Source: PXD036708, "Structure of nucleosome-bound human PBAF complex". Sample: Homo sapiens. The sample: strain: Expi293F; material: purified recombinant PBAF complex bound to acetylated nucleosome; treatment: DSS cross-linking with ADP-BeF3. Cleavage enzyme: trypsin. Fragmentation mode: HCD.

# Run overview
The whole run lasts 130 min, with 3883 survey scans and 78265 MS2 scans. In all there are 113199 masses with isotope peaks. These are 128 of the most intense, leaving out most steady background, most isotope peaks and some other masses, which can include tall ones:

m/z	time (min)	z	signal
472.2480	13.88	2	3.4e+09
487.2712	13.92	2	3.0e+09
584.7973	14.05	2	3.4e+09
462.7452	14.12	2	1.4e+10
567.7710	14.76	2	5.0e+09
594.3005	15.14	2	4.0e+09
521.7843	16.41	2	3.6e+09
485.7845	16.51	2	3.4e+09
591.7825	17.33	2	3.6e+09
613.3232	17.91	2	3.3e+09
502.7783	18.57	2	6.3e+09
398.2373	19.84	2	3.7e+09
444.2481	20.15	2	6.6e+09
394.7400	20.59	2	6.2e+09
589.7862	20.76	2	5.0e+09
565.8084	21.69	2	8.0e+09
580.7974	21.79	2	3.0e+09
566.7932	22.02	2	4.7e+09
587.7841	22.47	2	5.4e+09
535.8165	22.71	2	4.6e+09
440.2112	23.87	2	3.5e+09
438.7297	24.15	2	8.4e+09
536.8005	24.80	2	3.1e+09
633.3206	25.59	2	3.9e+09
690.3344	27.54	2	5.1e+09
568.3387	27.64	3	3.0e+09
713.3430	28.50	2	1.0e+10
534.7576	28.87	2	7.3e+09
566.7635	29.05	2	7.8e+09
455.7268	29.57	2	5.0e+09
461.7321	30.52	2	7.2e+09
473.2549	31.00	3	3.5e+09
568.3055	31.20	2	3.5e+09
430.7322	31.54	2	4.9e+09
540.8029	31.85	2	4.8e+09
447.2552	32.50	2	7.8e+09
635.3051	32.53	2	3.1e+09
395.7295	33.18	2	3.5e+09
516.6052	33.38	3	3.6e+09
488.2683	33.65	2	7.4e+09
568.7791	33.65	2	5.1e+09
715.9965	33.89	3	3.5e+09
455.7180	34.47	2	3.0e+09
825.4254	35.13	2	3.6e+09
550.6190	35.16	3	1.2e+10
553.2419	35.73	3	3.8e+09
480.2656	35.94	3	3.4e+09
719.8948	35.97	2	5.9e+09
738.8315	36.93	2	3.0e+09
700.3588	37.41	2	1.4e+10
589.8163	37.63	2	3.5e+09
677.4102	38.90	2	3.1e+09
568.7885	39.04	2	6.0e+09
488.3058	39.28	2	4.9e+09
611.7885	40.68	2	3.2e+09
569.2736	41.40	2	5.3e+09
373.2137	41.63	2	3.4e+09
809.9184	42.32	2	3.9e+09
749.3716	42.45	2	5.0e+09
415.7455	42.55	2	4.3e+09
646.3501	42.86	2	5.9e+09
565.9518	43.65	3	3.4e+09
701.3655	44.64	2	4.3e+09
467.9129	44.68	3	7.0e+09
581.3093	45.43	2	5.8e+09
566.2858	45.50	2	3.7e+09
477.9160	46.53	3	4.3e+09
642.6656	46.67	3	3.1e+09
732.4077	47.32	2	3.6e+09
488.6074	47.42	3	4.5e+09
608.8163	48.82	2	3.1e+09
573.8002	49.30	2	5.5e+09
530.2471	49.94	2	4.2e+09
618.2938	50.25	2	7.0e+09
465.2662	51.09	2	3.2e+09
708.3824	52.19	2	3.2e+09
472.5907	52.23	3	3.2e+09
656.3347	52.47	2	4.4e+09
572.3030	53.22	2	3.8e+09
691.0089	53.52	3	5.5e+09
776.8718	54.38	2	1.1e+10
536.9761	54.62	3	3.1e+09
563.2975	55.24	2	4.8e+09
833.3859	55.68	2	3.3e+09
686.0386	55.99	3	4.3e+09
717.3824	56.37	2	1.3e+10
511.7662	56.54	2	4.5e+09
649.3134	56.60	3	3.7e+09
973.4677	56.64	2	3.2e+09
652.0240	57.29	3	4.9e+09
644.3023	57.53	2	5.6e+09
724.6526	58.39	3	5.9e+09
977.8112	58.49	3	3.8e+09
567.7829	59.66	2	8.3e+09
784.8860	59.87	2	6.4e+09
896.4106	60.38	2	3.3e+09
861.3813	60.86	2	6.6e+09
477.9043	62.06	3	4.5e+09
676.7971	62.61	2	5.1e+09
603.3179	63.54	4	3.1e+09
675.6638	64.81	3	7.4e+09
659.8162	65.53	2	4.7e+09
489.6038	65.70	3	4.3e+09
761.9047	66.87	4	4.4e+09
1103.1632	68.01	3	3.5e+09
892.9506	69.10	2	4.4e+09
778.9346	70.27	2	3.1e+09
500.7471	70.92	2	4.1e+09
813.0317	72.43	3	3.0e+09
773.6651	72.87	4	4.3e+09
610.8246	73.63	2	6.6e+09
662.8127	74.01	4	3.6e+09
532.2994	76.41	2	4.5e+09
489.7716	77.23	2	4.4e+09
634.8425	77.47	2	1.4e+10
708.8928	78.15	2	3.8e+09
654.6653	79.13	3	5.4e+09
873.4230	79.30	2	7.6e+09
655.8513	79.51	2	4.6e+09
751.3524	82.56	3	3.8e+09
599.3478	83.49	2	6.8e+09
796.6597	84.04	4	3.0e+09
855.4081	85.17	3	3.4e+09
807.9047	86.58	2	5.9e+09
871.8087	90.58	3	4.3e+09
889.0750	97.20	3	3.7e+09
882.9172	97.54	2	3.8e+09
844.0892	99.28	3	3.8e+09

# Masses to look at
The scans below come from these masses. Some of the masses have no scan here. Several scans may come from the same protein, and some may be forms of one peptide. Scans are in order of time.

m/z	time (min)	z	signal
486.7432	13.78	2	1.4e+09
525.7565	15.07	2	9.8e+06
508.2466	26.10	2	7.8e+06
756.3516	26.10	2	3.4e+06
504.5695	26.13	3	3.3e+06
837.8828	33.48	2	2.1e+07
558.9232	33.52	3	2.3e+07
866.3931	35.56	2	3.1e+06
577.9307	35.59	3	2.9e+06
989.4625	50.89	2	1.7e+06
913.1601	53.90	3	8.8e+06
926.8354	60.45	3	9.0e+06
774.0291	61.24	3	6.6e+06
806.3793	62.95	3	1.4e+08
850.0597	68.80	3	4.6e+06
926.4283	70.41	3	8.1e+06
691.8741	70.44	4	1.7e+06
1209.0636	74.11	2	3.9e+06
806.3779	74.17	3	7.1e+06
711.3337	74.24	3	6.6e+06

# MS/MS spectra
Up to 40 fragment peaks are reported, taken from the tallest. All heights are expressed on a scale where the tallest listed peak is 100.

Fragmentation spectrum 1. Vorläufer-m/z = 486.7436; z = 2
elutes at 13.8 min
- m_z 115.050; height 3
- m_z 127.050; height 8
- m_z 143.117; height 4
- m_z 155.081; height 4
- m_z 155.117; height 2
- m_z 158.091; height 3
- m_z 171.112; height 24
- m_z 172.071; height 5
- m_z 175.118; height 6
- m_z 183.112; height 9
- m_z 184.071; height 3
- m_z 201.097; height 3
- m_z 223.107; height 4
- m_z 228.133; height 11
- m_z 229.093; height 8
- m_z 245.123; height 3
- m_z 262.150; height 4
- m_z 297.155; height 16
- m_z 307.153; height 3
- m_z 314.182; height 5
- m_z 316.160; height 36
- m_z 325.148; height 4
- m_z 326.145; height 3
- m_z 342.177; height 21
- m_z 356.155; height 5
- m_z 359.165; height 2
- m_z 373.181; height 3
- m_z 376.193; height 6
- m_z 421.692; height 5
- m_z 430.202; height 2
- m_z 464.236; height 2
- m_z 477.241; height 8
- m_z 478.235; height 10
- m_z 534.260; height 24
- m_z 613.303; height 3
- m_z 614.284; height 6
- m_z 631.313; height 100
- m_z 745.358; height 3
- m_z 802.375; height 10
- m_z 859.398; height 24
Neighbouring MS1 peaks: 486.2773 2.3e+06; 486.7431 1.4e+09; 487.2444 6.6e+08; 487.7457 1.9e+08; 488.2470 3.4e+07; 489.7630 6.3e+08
Rank 1: LGGNPGTNSR
Estimated confidence: confident
Not ruled out: nothing close
Peaks accounted for: [(631.313, "y6"), (316.160, "y6²⁺"), (859.398, "y9"), (171.112, "b2"), (534.260, "y5"), (342.177, "b4"), (228.133, "b3"), (478.235, "p-NH3²⁺"), (802.375, "y8"), (229.093, "int. GGN"), (477.241, "y4"), (175.118, "y1"), (376.193, "y3"), (614.284, "y6-NH3"), (172.071, "int. GN"), (314.182, "a4"), (421.692, "y9-NH3²⁺"), (143.117, "a2"), (325.148, "b4-NH3"), (262.150, "y2"), (155.081, "int. PG"), (613.303, "y6-H2O"), (745.358, "y7"), (115.050, "int. GG"), (373.181, "y7²⁺"), (245.123, "y2-NH3"), (326.145, "int. GGNP"), (307.153, "y6-H2O²⁺"), (158.091, "y1-NH3"), (430.202, "y9²⁺"), (359.165, "y3-NH3")]

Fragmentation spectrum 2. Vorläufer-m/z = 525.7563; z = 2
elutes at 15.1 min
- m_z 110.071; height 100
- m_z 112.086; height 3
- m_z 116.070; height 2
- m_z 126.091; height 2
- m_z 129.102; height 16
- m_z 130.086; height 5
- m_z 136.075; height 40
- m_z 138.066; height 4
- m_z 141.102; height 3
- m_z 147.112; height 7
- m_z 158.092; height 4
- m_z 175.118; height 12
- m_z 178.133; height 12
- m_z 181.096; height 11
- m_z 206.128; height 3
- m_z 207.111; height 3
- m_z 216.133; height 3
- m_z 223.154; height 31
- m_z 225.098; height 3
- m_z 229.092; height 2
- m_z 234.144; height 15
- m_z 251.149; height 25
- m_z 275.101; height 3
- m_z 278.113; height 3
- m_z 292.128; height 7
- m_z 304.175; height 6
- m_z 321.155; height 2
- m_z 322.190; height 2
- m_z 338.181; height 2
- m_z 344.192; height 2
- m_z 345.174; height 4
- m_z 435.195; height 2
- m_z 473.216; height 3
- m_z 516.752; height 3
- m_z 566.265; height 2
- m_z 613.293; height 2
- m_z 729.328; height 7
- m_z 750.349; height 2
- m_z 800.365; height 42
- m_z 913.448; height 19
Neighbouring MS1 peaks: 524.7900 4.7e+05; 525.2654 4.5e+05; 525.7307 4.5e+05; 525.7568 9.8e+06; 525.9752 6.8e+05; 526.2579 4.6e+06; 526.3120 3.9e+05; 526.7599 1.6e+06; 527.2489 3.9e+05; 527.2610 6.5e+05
Rank 1: HLAYNNYR
Estimated confidence: confident
Not ruled out: nothing close
Peaks accounted for: [(110.071, "imm H"), (800.365, "y6"), (136.075, "imm Y"), (223.154, "a2"), (251.149, "b2"), (913.448, "y7"), (175.118, "y1"), (729.328, "y5"), (304.175, "b3-H2O"), (158.092, "y1-NH3"), (278.113, "int. YN"), (516.752, "p-H2O²⁺"), (112.086, "imm R-NH3"), (229.092, "int. NN"), (566.265, "y4"), (321.155, "y2-NH3"), (322.190, "b3"), (435.195, "y3-NH3"), (338.181, "y2")]

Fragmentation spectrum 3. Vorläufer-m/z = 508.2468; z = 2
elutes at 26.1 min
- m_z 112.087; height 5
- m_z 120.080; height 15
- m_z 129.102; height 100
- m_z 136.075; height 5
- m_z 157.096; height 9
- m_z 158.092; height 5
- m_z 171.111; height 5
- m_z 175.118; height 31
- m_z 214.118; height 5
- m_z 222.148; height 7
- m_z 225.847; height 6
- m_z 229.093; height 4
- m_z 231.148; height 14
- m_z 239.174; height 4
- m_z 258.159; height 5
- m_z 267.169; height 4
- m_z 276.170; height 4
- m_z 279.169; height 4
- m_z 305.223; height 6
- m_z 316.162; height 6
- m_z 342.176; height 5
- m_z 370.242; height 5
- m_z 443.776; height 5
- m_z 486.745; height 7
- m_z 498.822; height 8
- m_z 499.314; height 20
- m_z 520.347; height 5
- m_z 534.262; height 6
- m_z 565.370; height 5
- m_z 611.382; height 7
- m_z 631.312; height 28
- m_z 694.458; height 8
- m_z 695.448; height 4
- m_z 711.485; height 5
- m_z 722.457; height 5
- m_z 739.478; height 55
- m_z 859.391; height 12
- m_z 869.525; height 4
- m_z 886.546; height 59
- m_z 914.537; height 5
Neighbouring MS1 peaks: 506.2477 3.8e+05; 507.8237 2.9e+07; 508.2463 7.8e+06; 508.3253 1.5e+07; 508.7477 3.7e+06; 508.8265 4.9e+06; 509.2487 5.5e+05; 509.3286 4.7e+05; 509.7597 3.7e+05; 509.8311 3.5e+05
Compared with scan 1, the neutral mass is about 43.01 Da heavier. Recurring here: that scan's y1, y5, y6, y6²⁺ and y9. Moved by the same mass: scan 1's b2 to 214.118.
Rank 1: [Carbamyl]-LGGNPGTNSR
Estimated confidence: probable
Not ruled out: nothing close
Peaks accounted for: [(129.102, "a1"), (175.118, "y1"), (631.312, "y6"), (859.391, "y9"), (157.096, "b1"), (316.162, "y6²⁺"), (534.262, "y5"), (112.087, "imm R-NH3"), (158.092, "y1-NH3"), (214.118, "b2"), (229.093, "int. GGN")]

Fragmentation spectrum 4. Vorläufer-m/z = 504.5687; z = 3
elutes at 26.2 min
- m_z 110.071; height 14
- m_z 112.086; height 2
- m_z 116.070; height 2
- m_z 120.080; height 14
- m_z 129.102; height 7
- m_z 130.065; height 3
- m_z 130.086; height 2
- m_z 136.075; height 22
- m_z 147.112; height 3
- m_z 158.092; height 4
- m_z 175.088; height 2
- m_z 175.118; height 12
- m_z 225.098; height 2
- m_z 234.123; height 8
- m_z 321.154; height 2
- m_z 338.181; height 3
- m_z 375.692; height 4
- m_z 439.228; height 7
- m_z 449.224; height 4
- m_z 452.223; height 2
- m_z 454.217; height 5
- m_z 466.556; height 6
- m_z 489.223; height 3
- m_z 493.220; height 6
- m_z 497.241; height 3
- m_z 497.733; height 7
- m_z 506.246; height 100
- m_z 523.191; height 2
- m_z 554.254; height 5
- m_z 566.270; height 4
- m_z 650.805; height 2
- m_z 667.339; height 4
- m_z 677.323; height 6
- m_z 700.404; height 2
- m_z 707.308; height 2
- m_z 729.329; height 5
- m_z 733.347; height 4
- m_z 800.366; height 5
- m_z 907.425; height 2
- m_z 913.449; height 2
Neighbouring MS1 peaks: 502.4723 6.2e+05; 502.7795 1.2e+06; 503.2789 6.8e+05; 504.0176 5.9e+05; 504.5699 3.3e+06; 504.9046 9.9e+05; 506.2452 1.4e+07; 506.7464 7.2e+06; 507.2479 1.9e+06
Compared with scan 2, the neutral mass is about 461.19 Da heavier. Recurring here: scan 2's y1, y2, y4, y5, y6 and y7.
Rank 1: NPYSHLAYNNYR
Estimated confidence: confident
Not ruled out: nothing close
Peaks accounted for: [(136.075, "imm Y"), (110.071, "imm H"), (175.118, "y1"), (466.556, "y11³⁺"), (800.366, "y6"), (729.329, "y5"), (158.092, "y1-NH3"), (566.270, "y4"), (338.181, "y2"), (650.805, "y10²⁺"), (112.086, "imm R-NH3"), (321.154, "y2-NH3"), (913.449, "y7"), (452.223, "y3")]

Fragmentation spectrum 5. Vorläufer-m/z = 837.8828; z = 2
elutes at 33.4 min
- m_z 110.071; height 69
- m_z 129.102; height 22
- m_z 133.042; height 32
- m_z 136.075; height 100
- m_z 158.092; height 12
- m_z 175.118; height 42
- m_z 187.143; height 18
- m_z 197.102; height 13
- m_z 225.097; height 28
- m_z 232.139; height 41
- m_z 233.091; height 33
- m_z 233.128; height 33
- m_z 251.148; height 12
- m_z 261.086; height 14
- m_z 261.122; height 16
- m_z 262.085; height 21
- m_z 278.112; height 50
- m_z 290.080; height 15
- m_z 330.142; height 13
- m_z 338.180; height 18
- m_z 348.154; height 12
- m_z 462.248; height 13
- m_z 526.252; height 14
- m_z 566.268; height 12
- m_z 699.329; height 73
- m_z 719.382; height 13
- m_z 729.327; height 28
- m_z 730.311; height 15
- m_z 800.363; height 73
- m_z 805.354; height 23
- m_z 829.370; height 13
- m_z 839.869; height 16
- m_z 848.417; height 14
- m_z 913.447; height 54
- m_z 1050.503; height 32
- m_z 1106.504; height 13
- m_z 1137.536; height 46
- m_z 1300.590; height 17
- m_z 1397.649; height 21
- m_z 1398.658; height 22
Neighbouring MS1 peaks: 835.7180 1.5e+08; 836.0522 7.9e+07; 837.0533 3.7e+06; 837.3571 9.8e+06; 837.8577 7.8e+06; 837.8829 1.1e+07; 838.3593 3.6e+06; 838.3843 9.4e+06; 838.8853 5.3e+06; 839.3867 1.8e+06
Against scan 4, the neutral mass is about 163.07 Da heavier. The peaks in common include that scan's y1, y2, y4, y5, y6 and y7.
Rank 1: YNPYSHLAYNNYR
Estimated confidence: confident
Not ruled out: nothing close
Peaks accounted for: [(136.075, "imm Y"), (699.329, "y11²⁺"), (800.363, "y6"), (110.071, "imm H"), (913.447, "y7"), (278.112, "b2"), (1137.536, "y9"), (175.118, "y1"), (233.128, "int. PY-CO"), (1050.503, "y8"), (729.327, "y5"), (225.097, "int. SH"), (1398.658, "y11 isotope"), (1397.649, "y11"), (338.180, "y2"), (1300.590, "y10"), (261.122, "int. PY"), (261.086, "b2-NH3"), (829.370, "p-NH3²⁺"), (330.142, "int. PYS-H2O"), (197.102, "int. SH-CO"), (158.092, "y1-NH3"), (566.268, "y4"), (251.148, "int. HL"), (348.154, "int. PYS")]

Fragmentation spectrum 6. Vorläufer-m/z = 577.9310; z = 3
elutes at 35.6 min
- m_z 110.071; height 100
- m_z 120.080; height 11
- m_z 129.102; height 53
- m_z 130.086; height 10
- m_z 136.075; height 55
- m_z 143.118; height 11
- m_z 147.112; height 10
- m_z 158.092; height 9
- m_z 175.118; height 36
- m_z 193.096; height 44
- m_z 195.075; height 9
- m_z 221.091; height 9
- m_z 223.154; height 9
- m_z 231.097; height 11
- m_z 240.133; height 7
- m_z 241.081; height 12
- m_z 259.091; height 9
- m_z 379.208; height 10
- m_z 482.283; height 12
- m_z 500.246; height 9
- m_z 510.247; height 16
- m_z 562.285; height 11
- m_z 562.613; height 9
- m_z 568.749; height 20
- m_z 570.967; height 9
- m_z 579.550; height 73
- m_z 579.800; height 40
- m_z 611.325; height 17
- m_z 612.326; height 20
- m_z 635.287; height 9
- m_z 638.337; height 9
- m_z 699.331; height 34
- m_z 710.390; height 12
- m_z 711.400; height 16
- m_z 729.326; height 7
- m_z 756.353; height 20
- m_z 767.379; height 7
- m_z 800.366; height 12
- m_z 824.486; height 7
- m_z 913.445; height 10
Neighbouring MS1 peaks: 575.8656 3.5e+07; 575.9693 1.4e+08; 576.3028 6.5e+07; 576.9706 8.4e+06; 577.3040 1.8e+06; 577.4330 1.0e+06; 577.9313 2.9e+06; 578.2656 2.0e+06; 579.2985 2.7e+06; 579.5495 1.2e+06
Compared with scan 5, the neutral mass is about 57.02 Da heavier. The peaks in common include that scan's y1, y5, y6, y7 and y11²⁺.
Rank 1: GYNPYSHLAYNNYR
Estimated confidence: probable
Not ruled out: nothing close
Peaks accounted for: [(110.071, "imm H"), (136.075, "imm Y"), (193.096, "a2"), (175.118, "y1"), (699.331, "y11²⁺"), (756.353, "y12²⁺"), (800.366, "y6"), (913.445, "y7"), (221.091, "b2"), (158.092, "y1-NH3"), (729.326, "y5")]

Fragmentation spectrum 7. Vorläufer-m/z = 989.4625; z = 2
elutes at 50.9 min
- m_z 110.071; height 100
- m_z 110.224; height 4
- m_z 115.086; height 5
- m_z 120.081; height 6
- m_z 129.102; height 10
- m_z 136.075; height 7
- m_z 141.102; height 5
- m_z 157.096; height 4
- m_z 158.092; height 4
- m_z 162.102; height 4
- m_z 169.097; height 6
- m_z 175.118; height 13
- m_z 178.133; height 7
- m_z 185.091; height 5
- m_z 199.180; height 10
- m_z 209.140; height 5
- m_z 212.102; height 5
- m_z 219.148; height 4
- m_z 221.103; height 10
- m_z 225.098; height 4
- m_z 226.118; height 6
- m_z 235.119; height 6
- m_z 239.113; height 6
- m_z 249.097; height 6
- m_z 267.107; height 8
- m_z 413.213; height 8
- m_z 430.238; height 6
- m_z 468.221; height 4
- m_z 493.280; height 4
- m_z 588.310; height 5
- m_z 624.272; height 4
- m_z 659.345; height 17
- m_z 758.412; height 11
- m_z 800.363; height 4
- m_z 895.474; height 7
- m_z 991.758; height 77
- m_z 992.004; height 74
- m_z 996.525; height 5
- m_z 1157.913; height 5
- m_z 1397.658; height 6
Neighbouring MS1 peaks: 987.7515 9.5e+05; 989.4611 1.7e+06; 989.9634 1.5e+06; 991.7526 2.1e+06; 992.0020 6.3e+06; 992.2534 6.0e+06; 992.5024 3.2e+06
Against scan 5, the neutral mass is about 303.16 Da heavier. The peaks in common include that scan's y1, y6 and y11.
Rank 1: FVGYNPYSHLAYNNYR
Estimated confidence: possible
Not ruled out: nothing close
Peaks accounted for: [(110.071, "imm H"), (175.118, "y1"), (136.075, "imm Y"), (120.081, "imm F"), (1397.658, "y11"), (219.148, "a2"), (800.363, "y6"), (158.092, "y1-NH3")]

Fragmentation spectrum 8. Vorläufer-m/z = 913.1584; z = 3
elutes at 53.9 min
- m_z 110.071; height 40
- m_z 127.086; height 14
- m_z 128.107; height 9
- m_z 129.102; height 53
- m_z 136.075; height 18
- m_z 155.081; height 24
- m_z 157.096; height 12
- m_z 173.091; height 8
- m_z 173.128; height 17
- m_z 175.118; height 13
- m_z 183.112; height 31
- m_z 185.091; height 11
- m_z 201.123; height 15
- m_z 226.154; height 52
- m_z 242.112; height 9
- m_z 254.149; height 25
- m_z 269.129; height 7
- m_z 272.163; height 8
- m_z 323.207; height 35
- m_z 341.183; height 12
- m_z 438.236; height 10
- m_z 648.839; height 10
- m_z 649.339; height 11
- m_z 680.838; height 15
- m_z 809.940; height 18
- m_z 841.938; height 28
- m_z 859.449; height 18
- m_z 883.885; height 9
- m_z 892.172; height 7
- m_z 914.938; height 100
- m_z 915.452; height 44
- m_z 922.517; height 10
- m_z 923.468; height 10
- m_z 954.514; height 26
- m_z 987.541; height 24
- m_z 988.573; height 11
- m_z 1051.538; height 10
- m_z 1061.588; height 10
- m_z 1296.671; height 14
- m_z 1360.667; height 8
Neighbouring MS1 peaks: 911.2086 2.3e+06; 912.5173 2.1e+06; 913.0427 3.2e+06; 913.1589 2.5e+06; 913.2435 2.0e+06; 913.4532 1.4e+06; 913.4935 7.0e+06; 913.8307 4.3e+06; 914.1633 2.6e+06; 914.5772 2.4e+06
Rank 1: VTASSGITIPKPPKPPDKPLM[Oxidation]PYMR
Estimated confidence: likely
Not ruled out: VTASSGITIPKPPKPPDKPLMPYM[Oxidation]R - unlikely
Peaks accounted for (best match): [(323.207, "int. PKP"), (183.112, "b2-H2O"), (841.938, "y14²⁺"), (954.514, "y16²⁺"), (254.149, "b3-H2O"), (987.541, "y8-CH4SO"), (136.075, "imm Y"), (809.940, "y14-CH4SO²⁺"), (859.449, "y7-CH4SO"), (173.128, "a2"), (680.838, "y11²⁺"), (201.123, "b2"), (1296.671, "y11-CH4SO"), (175.118, "y1"), (341.183, "b4-H2O"), (649.339, "y11-CH4SO²⁺ isotope"), (1051.538, "y8"), (1061.588, "y18²⁺"), (438.236, "int. KPPD"), (922.517, "y16-CH4SO²⁺"), (648.839, "y11-CH4SO²⁺"), (1360.667, "y11"), (272.163, "b3")]

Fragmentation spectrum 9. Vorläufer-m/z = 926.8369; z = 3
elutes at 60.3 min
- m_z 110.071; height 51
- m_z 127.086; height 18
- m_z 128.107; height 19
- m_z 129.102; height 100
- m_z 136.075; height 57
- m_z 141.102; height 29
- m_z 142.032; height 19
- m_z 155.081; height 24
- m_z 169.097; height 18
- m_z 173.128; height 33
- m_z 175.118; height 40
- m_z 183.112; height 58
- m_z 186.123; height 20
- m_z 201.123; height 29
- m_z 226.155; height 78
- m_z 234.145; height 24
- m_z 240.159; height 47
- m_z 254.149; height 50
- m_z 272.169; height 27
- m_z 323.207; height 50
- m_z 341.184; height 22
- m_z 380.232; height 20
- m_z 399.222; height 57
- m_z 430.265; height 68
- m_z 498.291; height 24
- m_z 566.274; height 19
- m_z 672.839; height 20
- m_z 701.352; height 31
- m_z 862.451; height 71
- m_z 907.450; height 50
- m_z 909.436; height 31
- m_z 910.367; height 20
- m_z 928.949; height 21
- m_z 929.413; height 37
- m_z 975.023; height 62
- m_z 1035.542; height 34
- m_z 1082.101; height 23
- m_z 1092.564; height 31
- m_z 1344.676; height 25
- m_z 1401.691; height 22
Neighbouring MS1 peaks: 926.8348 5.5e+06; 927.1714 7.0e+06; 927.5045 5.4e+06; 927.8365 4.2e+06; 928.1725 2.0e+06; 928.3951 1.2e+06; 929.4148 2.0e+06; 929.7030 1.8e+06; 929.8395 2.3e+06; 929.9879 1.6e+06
Rank 1: VTASSGITIPKPPK[Carbamidomethyl]PPDKPLMPYMR
Estimated confidence: unlikely
Not ruled out: VTASSGITIPKPPKPPDK[Carbamidomethyl]PLMPYMR - unlikely
Peaks accounted for (best match): [(862.451, "y14²⁺"), (975.023, "y16²⁺"), (183.112, "b2-H2O"), (136.075, "imm Y"), (323.207, "int. PKP"), (907.450, "y7"), (254.149, "b3-H2O"), (175.118, "y1"), (1035.542, "y8"), (173.128, "a2"), (201.123, "b2"), (1344.676, "y11"), (1082.101, "y18²⁺"), (341.184, "b4-H2O"), (672.839, "y11²⁺"), (566.274, "y4")]

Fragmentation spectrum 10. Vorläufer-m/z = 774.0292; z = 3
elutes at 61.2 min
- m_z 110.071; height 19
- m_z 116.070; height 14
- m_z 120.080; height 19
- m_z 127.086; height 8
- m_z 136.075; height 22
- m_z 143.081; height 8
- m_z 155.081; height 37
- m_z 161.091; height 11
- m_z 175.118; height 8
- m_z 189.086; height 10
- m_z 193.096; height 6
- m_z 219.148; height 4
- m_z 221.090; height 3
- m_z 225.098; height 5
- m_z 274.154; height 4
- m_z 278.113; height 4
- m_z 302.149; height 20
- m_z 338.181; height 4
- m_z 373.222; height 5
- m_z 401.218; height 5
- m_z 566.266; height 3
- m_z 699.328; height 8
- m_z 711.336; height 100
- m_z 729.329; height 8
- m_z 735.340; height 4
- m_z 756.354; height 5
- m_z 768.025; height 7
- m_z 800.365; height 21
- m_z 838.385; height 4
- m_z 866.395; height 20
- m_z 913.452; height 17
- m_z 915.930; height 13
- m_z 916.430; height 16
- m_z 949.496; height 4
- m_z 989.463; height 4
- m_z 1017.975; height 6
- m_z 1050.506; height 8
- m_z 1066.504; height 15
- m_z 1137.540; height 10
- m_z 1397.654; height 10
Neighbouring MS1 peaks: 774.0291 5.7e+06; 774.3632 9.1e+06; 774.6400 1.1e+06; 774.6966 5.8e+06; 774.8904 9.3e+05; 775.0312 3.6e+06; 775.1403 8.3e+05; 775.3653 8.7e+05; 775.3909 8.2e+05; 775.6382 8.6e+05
Against scan 6, the neutral mass is about 588.29 Da heavier. The peaks in common include that scan's y1, y5, y6, y7, y11²⁺ and y12²⁺.
Rank 1: STPGFVGYNPYSHLAYNNYR
Estimated confidence: confident
Not ruled out: nothing close
Peaks accounted for: [(711.336, "y18³⁺"), (155.081, "int. PG"), (136.075, "imm Y"), (800.365, "y6"), (866.395, "y14²⁺"), (302.149, "int. PGF"), (110.071, "imm H"), (120.080, "imm F"), (913.452, "y7"), (916.430, "y15²⁺ isotope"), (1066.504, "y18²⁺"), (915.930, "y15²⁺"), (161.091, "a2"), (1397.654, "y11"), (1137.540, "y9"), (189.086, "b2"), (699.328, "y11²⁺"), (1050.506, "y8"), (175.118, "y1"), (729.329, "y5"), (127.086, "int. PG-CO"), (768.025, "p-H2O³⁺"), (1017.975, "y17²⁺"), (193.096, "int. GY-CO"), (756.354, "y12²⁺"), (401.218, "int. PGFV"), (225.098, "int. SH"), (338.181, "y2"), (989.463, "y16²⁺"), (278.113, "int. YN"), (566.266, "y4"), (221.090, "int. GY")]

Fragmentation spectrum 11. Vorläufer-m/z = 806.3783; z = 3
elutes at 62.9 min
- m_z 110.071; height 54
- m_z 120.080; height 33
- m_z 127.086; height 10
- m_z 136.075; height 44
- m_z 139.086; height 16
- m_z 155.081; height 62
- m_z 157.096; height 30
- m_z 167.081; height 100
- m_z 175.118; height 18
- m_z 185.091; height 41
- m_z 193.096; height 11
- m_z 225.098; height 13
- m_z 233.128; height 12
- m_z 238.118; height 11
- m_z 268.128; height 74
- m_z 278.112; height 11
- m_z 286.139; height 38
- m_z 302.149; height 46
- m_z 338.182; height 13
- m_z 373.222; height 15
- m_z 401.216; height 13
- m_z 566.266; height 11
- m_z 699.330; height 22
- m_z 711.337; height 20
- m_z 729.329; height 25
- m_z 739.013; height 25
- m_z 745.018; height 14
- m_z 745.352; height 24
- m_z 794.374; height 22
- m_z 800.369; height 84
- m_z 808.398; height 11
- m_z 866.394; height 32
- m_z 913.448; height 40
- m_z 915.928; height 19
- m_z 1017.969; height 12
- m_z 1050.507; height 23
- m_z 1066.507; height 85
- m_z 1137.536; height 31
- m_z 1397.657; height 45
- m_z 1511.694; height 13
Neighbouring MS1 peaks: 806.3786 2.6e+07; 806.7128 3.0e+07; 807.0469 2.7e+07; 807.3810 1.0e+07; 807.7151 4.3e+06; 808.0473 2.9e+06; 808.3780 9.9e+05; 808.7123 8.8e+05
Relative to scan 10, this peptide measures about 97.05 Da heavier. Recurring here: scan 10's y9, y11, y11²⁺, y14²⁺, y15²⁺, y17²⁺, y18²⁺ and y18³⁺. Shifted by that mass: that scan's b2 to 286.139 (b3 here).
Rank 1: PSTPGFVGYNPYSHLAYNNYR
Estimated confidence: confident
Not ruled out: nothing close
Peaks accounted for: [(167.081, "b2-H2O"), (1066.507, "y18²⁺"), (800.369, "y6"), (268.128, "b3-H2O"), (155.081, "int. PG"), (110.071, "imm H"), (302.149, "int. PGF"), (1397.657, "y11"), (136.075, "imm Y"), (185.091, "b2"), (913.448, "y7"), (286.139, "b3"), (120.080, "imm F"), (866.394, "y14²⁺"), (1137.536, "y9"), (157.096, "a2"), (729.329, "y5"), (745.352, "y19³⁺ isotope"), (1050.507, "y8"), (699.330, "y11²⁺"), (711.337, "y18³⁺"), (915.928, "y15²⁺"), (175.118, "y1"), (745.018, "y19³⁺"), (338.182, "y2"), (225.098, "int. SH"), (401.216, "int. PGFV"), (1511.694, "y12"), (1017.969, "y17²⁺"), (566.266, "y4"), (278.112, "int. YN"), (127.086, "int. PG-CO")]

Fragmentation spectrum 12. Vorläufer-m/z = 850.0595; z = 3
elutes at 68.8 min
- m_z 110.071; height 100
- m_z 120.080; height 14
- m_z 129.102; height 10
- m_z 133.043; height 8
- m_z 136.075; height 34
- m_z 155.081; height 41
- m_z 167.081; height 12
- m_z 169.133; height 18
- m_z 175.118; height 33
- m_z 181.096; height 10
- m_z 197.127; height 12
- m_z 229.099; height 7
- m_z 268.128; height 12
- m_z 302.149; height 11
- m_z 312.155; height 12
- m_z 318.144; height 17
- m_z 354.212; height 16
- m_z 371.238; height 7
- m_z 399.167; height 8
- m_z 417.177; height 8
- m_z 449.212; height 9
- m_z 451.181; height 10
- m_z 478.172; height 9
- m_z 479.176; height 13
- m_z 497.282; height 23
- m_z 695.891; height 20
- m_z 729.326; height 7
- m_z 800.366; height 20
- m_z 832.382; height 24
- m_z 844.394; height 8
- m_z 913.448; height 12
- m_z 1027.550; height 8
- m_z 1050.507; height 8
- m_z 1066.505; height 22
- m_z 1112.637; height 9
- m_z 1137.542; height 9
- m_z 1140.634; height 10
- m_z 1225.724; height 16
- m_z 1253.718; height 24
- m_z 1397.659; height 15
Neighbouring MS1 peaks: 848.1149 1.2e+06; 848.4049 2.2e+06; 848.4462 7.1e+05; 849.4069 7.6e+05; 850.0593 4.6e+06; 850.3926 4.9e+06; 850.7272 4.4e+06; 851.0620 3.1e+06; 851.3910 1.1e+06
Compared with scan 11, this peptide measures about 131.04 Da heavier. The peaks in common include scan 11's y1, y5, y6, y7, y8, y9, y11 and y18²⁺. Moved by the same mass: that scan's b3 to 417.177 (b4 here).
Rank 1: MPSTPGFVGYNPYSHLAYNNYR
Estimated confidence: probable
Not ruled out: nothing close
Peaks accounted for: [(110.071, "imm H"), (155.081, "int. PG"), (136.075, "imm Y"), (175.118, "y1"), (1066.505, "y18²⁺"), (800.366, "y6"), (1397.659, "y11"), (120.080, "imm F"), (913.448, "y7"), (302.149, "int. PGF"), (1137.542, "y9"), (844.394, "p-NH3³⁺"), (1050.507, "y8"), (417.177, "b4"), (399.167, "b4-H2O"), (229.099, "b2"), (729.326, "y5")]

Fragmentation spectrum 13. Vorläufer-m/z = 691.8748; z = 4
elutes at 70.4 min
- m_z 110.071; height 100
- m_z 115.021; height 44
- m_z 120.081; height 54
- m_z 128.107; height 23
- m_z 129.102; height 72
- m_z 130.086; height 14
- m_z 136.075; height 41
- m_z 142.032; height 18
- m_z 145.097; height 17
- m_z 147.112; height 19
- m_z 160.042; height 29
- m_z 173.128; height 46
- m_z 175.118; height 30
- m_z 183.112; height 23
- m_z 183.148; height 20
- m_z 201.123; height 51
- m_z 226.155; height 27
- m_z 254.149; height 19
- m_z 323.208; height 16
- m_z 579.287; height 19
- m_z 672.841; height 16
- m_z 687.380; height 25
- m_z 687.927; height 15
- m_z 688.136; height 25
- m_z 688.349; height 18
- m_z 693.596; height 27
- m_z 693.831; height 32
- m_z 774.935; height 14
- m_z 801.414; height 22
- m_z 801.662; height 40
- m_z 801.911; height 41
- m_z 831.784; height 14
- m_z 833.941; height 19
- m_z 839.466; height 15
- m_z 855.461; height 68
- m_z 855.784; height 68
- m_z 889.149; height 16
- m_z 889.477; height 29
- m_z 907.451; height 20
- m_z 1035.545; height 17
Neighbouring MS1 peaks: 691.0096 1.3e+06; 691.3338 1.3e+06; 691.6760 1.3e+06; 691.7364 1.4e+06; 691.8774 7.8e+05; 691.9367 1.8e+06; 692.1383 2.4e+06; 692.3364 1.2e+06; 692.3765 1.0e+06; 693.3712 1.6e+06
Rank 1: VTASSGITIPK[Carbamyl]PPKPPDKPLMPYMR
Estimated confidence: unlikely
Not ruled out: nothing close
Peaks accounted for: [(855.461, "y23³⁺"), (201.123, "b2"), (173.128, "a2"), (136.075, "imm Y"), (175.118, "y1"), (889.477, "y24³⁺ isotope"), (183.112, "b2-H2O"), (907.451, "y7"), (254.149, "b3-H2O"), (833.941, "y14²⁺"), (1035.545, "y8"), (672.841, "y11²⁺"), (323.208, "int. PPK"), (889.149, "y24³⁺"), (831.784, "y22³⁺")]

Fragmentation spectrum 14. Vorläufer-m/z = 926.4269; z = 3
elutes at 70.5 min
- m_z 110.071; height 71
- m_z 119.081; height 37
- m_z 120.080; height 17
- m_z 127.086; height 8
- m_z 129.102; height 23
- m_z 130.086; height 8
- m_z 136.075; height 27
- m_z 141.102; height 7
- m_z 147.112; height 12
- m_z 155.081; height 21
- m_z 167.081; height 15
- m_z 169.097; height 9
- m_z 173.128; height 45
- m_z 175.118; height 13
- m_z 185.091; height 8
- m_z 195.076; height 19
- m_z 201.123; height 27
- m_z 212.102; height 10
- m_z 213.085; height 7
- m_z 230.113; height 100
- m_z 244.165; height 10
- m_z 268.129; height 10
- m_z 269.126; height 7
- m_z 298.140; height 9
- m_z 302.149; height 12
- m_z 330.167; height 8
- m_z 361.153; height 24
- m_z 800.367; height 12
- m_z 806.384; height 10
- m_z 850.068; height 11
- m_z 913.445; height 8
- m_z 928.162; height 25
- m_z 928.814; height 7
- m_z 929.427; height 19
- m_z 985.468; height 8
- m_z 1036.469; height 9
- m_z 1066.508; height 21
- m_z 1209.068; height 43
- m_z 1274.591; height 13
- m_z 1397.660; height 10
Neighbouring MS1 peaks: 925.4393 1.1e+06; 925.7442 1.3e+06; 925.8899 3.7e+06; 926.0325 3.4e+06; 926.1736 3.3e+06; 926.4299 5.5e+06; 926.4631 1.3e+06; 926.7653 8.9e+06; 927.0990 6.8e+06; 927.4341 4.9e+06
Against scan 12, the neutral mass is about 229.10 Da heavier. Shared peaks include that scan's y1, y7, y11 and y18²⁺.
Rank 1: TQMPSTPGFVGYNPYSHLAYNNYR
Estimated confidence: probable
Not ruled out: nothing close
Peaks accounted for: [(230.113, "b2"), (110.071, "imm H"), (1209.068, "y21²⁺"), (136.075, "imm Y"), (361.153, "b3"), (1066.508, "y18²⁺"), (155.081, "int. PG"), (929.427, "b9-H2O"), (120.080, "imm F"), (167.081, "int. PS-H2O"), (175.118, "y1"), (1274.591, "y22²⁺"), (800.367, "b8"), (302.149, "int. PGF"), (1397.660, "y11"), (806.384, "y21³⁺"), (212.102, "b2-H2O"), (185.091, "int. PS"), (913.445, "y7"), (127.086, "int. PG-CO"), (213.085, "b2-NH3")]

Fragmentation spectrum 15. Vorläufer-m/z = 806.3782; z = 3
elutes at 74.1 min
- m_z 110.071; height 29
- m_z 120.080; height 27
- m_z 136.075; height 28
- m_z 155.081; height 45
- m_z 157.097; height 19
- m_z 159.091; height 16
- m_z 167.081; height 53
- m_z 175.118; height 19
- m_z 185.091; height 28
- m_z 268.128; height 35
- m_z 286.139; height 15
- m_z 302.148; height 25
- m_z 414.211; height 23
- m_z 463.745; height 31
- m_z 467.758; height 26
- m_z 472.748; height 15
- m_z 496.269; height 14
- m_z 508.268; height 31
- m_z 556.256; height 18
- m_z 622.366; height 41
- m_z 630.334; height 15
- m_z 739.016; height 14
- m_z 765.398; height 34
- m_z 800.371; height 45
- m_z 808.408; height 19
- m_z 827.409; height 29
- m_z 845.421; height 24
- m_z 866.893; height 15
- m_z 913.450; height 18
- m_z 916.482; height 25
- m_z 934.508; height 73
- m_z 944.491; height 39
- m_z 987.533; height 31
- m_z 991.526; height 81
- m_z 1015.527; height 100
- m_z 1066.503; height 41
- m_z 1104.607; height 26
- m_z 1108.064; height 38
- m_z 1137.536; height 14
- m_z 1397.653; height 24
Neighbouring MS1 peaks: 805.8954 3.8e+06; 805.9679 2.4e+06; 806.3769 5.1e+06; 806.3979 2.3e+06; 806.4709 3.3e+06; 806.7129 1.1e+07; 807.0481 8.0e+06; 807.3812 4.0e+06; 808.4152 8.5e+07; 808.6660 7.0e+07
Same precursor as scan 11, but 11 min later. Recurring here: that scan's b2, b3, y1, y6, y7, y9, y11 and y18²⁺.
Rank 1: PSTPGFVGYNPYSHLAYNNYR
Estimated confidence: probable
Not ruled out: nothing close
Peaks accounted for: [(167.081, "b2-H2O"), (800.371, "y6"), (1066.503, "y18²⁺"), (268.128, "b3-H2O"), (110.071, "imm H"), (185.091, "b2"), (136.075, "imm Y"), (120.080, "imm F"), (302.148, "int. PGF"), (1397.653, "y11"), (175.118, "y1"), (157.097, "a2"), (913.450, "y7"), (286.139, "b3"), (1137.536, "y9")]

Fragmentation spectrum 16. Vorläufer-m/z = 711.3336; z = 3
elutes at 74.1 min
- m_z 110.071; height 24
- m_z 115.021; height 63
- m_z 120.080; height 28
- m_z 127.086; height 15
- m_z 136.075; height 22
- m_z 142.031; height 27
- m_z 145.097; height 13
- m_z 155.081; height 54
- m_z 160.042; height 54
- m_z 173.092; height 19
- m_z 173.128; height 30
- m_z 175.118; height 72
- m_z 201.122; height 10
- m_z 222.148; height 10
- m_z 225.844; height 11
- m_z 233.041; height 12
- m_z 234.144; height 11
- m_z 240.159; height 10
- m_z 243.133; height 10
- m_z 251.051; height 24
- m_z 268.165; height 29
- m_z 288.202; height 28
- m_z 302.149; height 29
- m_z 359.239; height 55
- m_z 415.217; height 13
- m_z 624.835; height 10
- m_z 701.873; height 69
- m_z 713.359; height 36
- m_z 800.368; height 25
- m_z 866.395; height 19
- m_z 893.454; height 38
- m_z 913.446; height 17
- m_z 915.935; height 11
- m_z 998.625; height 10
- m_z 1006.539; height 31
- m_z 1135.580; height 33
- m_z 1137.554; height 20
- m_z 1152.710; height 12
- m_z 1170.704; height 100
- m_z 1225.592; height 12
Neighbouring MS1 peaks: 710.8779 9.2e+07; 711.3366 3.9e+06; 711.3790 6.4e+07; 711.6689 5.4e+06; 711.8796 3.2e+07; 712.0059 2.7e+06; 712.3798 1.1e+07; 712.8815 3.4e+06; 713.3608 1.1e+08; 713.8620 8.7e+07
Relative to scan 10, the neutral mass is about 188.09 Da lighter. Shared peaks include scan 10's y1, y6, y7, y9, y14²⁺ and y15²⁺.
Rank 1: PGFVGYNPYSHLAYNNYR
Estimated confidence: probable
Not ruled out: nothing close
Peaks accounted for: [(175.118, "y1"), (155.081, "b2"), (302.149, "b3"), (120.080, "imm F"), (800.368, "y6"), (110.071, "imm H"), (136.075, "imm Y"), (1137.554, "y9"), (866.395, "y14²⁺"), (913.446, "y7"), (127.086, "a2"), (915.935, "y15²⁺")]

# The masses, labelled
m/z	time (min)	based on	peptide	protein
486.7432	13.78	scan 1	LGGNPGTNSR	SMARCE1
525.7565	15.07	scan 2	HLAYNNYR	SMARCE1
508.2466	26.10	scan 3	[Carbamyl]-LGGNPGTNSR	SMARCE1
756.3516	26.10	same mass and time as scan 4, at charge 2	NPYSHLAYNNYR	SMARCE1
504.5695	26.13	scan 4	NPYSHLAYNNYR	SMARCE1
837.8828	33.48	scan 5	YNPYSHLAYNNYR	SMARCE1
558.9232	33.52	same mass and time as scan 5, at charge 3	YNPYSHLAYNNYR	SMARCE1
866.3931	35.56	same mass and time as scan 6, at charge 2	GYNPYSHLAYNNYR	SMARCE1
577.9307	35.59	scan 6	GYNPYSHLAYNNYR	SMARCE1
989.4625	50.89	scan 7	FVGYNPYSHLAYNNYR (uncertain)	SMARCE1, if the peptide is right
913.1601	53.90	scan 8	VTASSGITIPKPPKPPDKPLM[Oxidation]PYMR (site uncertain)	SMARCE1
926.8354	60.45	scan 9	VTASSGITIPKPPK[Carbamidomethyl]PPDKPLMPYMR (only a guess)	SMARCE1, if the peptide is right
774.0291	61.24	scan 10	STPGFVGYNPYSHLAYNNYR	SMARCE1
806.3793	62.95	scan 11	PSTPGFVGYNPYSHLAYNNYR	SMARCE1
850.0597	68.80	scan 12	MPSTPGFVGYNPYSHLAYNNYR	SMARCE1
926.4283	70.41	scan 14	TQMPSTPGFVGYNPYSHLAYNNYR	SMARCE1
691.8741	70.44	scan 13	VTASSGITIPK[Carbamyl]PPKPPDKPLMPYMR (only a guess)	SMARCE1, if the peptide is right
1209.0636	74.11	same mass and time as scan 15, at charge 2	PSTPGFVGYNPYSHLAYNNYR	SMARCE1
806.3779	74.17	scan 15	PSTPGFVGYNPYSHLAYNNYR	SMARCE1
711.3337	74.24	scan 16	PGFVGYNPYSHLAYNNYR	SMARCE1

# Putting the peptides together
- Scans 1, 2, 3, 4, 5, 6, 8, 10, 11, 12, 14, 15 and 16: 11 peptides of SWI/SNF-related matrix-associated actin-dependent regulator of chromatin subfamily E member 1 (SMARCE1, Q969G3). These scans cover residues 17-75 of its 411 residues. Scans 7, 9 and 13 may belong here too.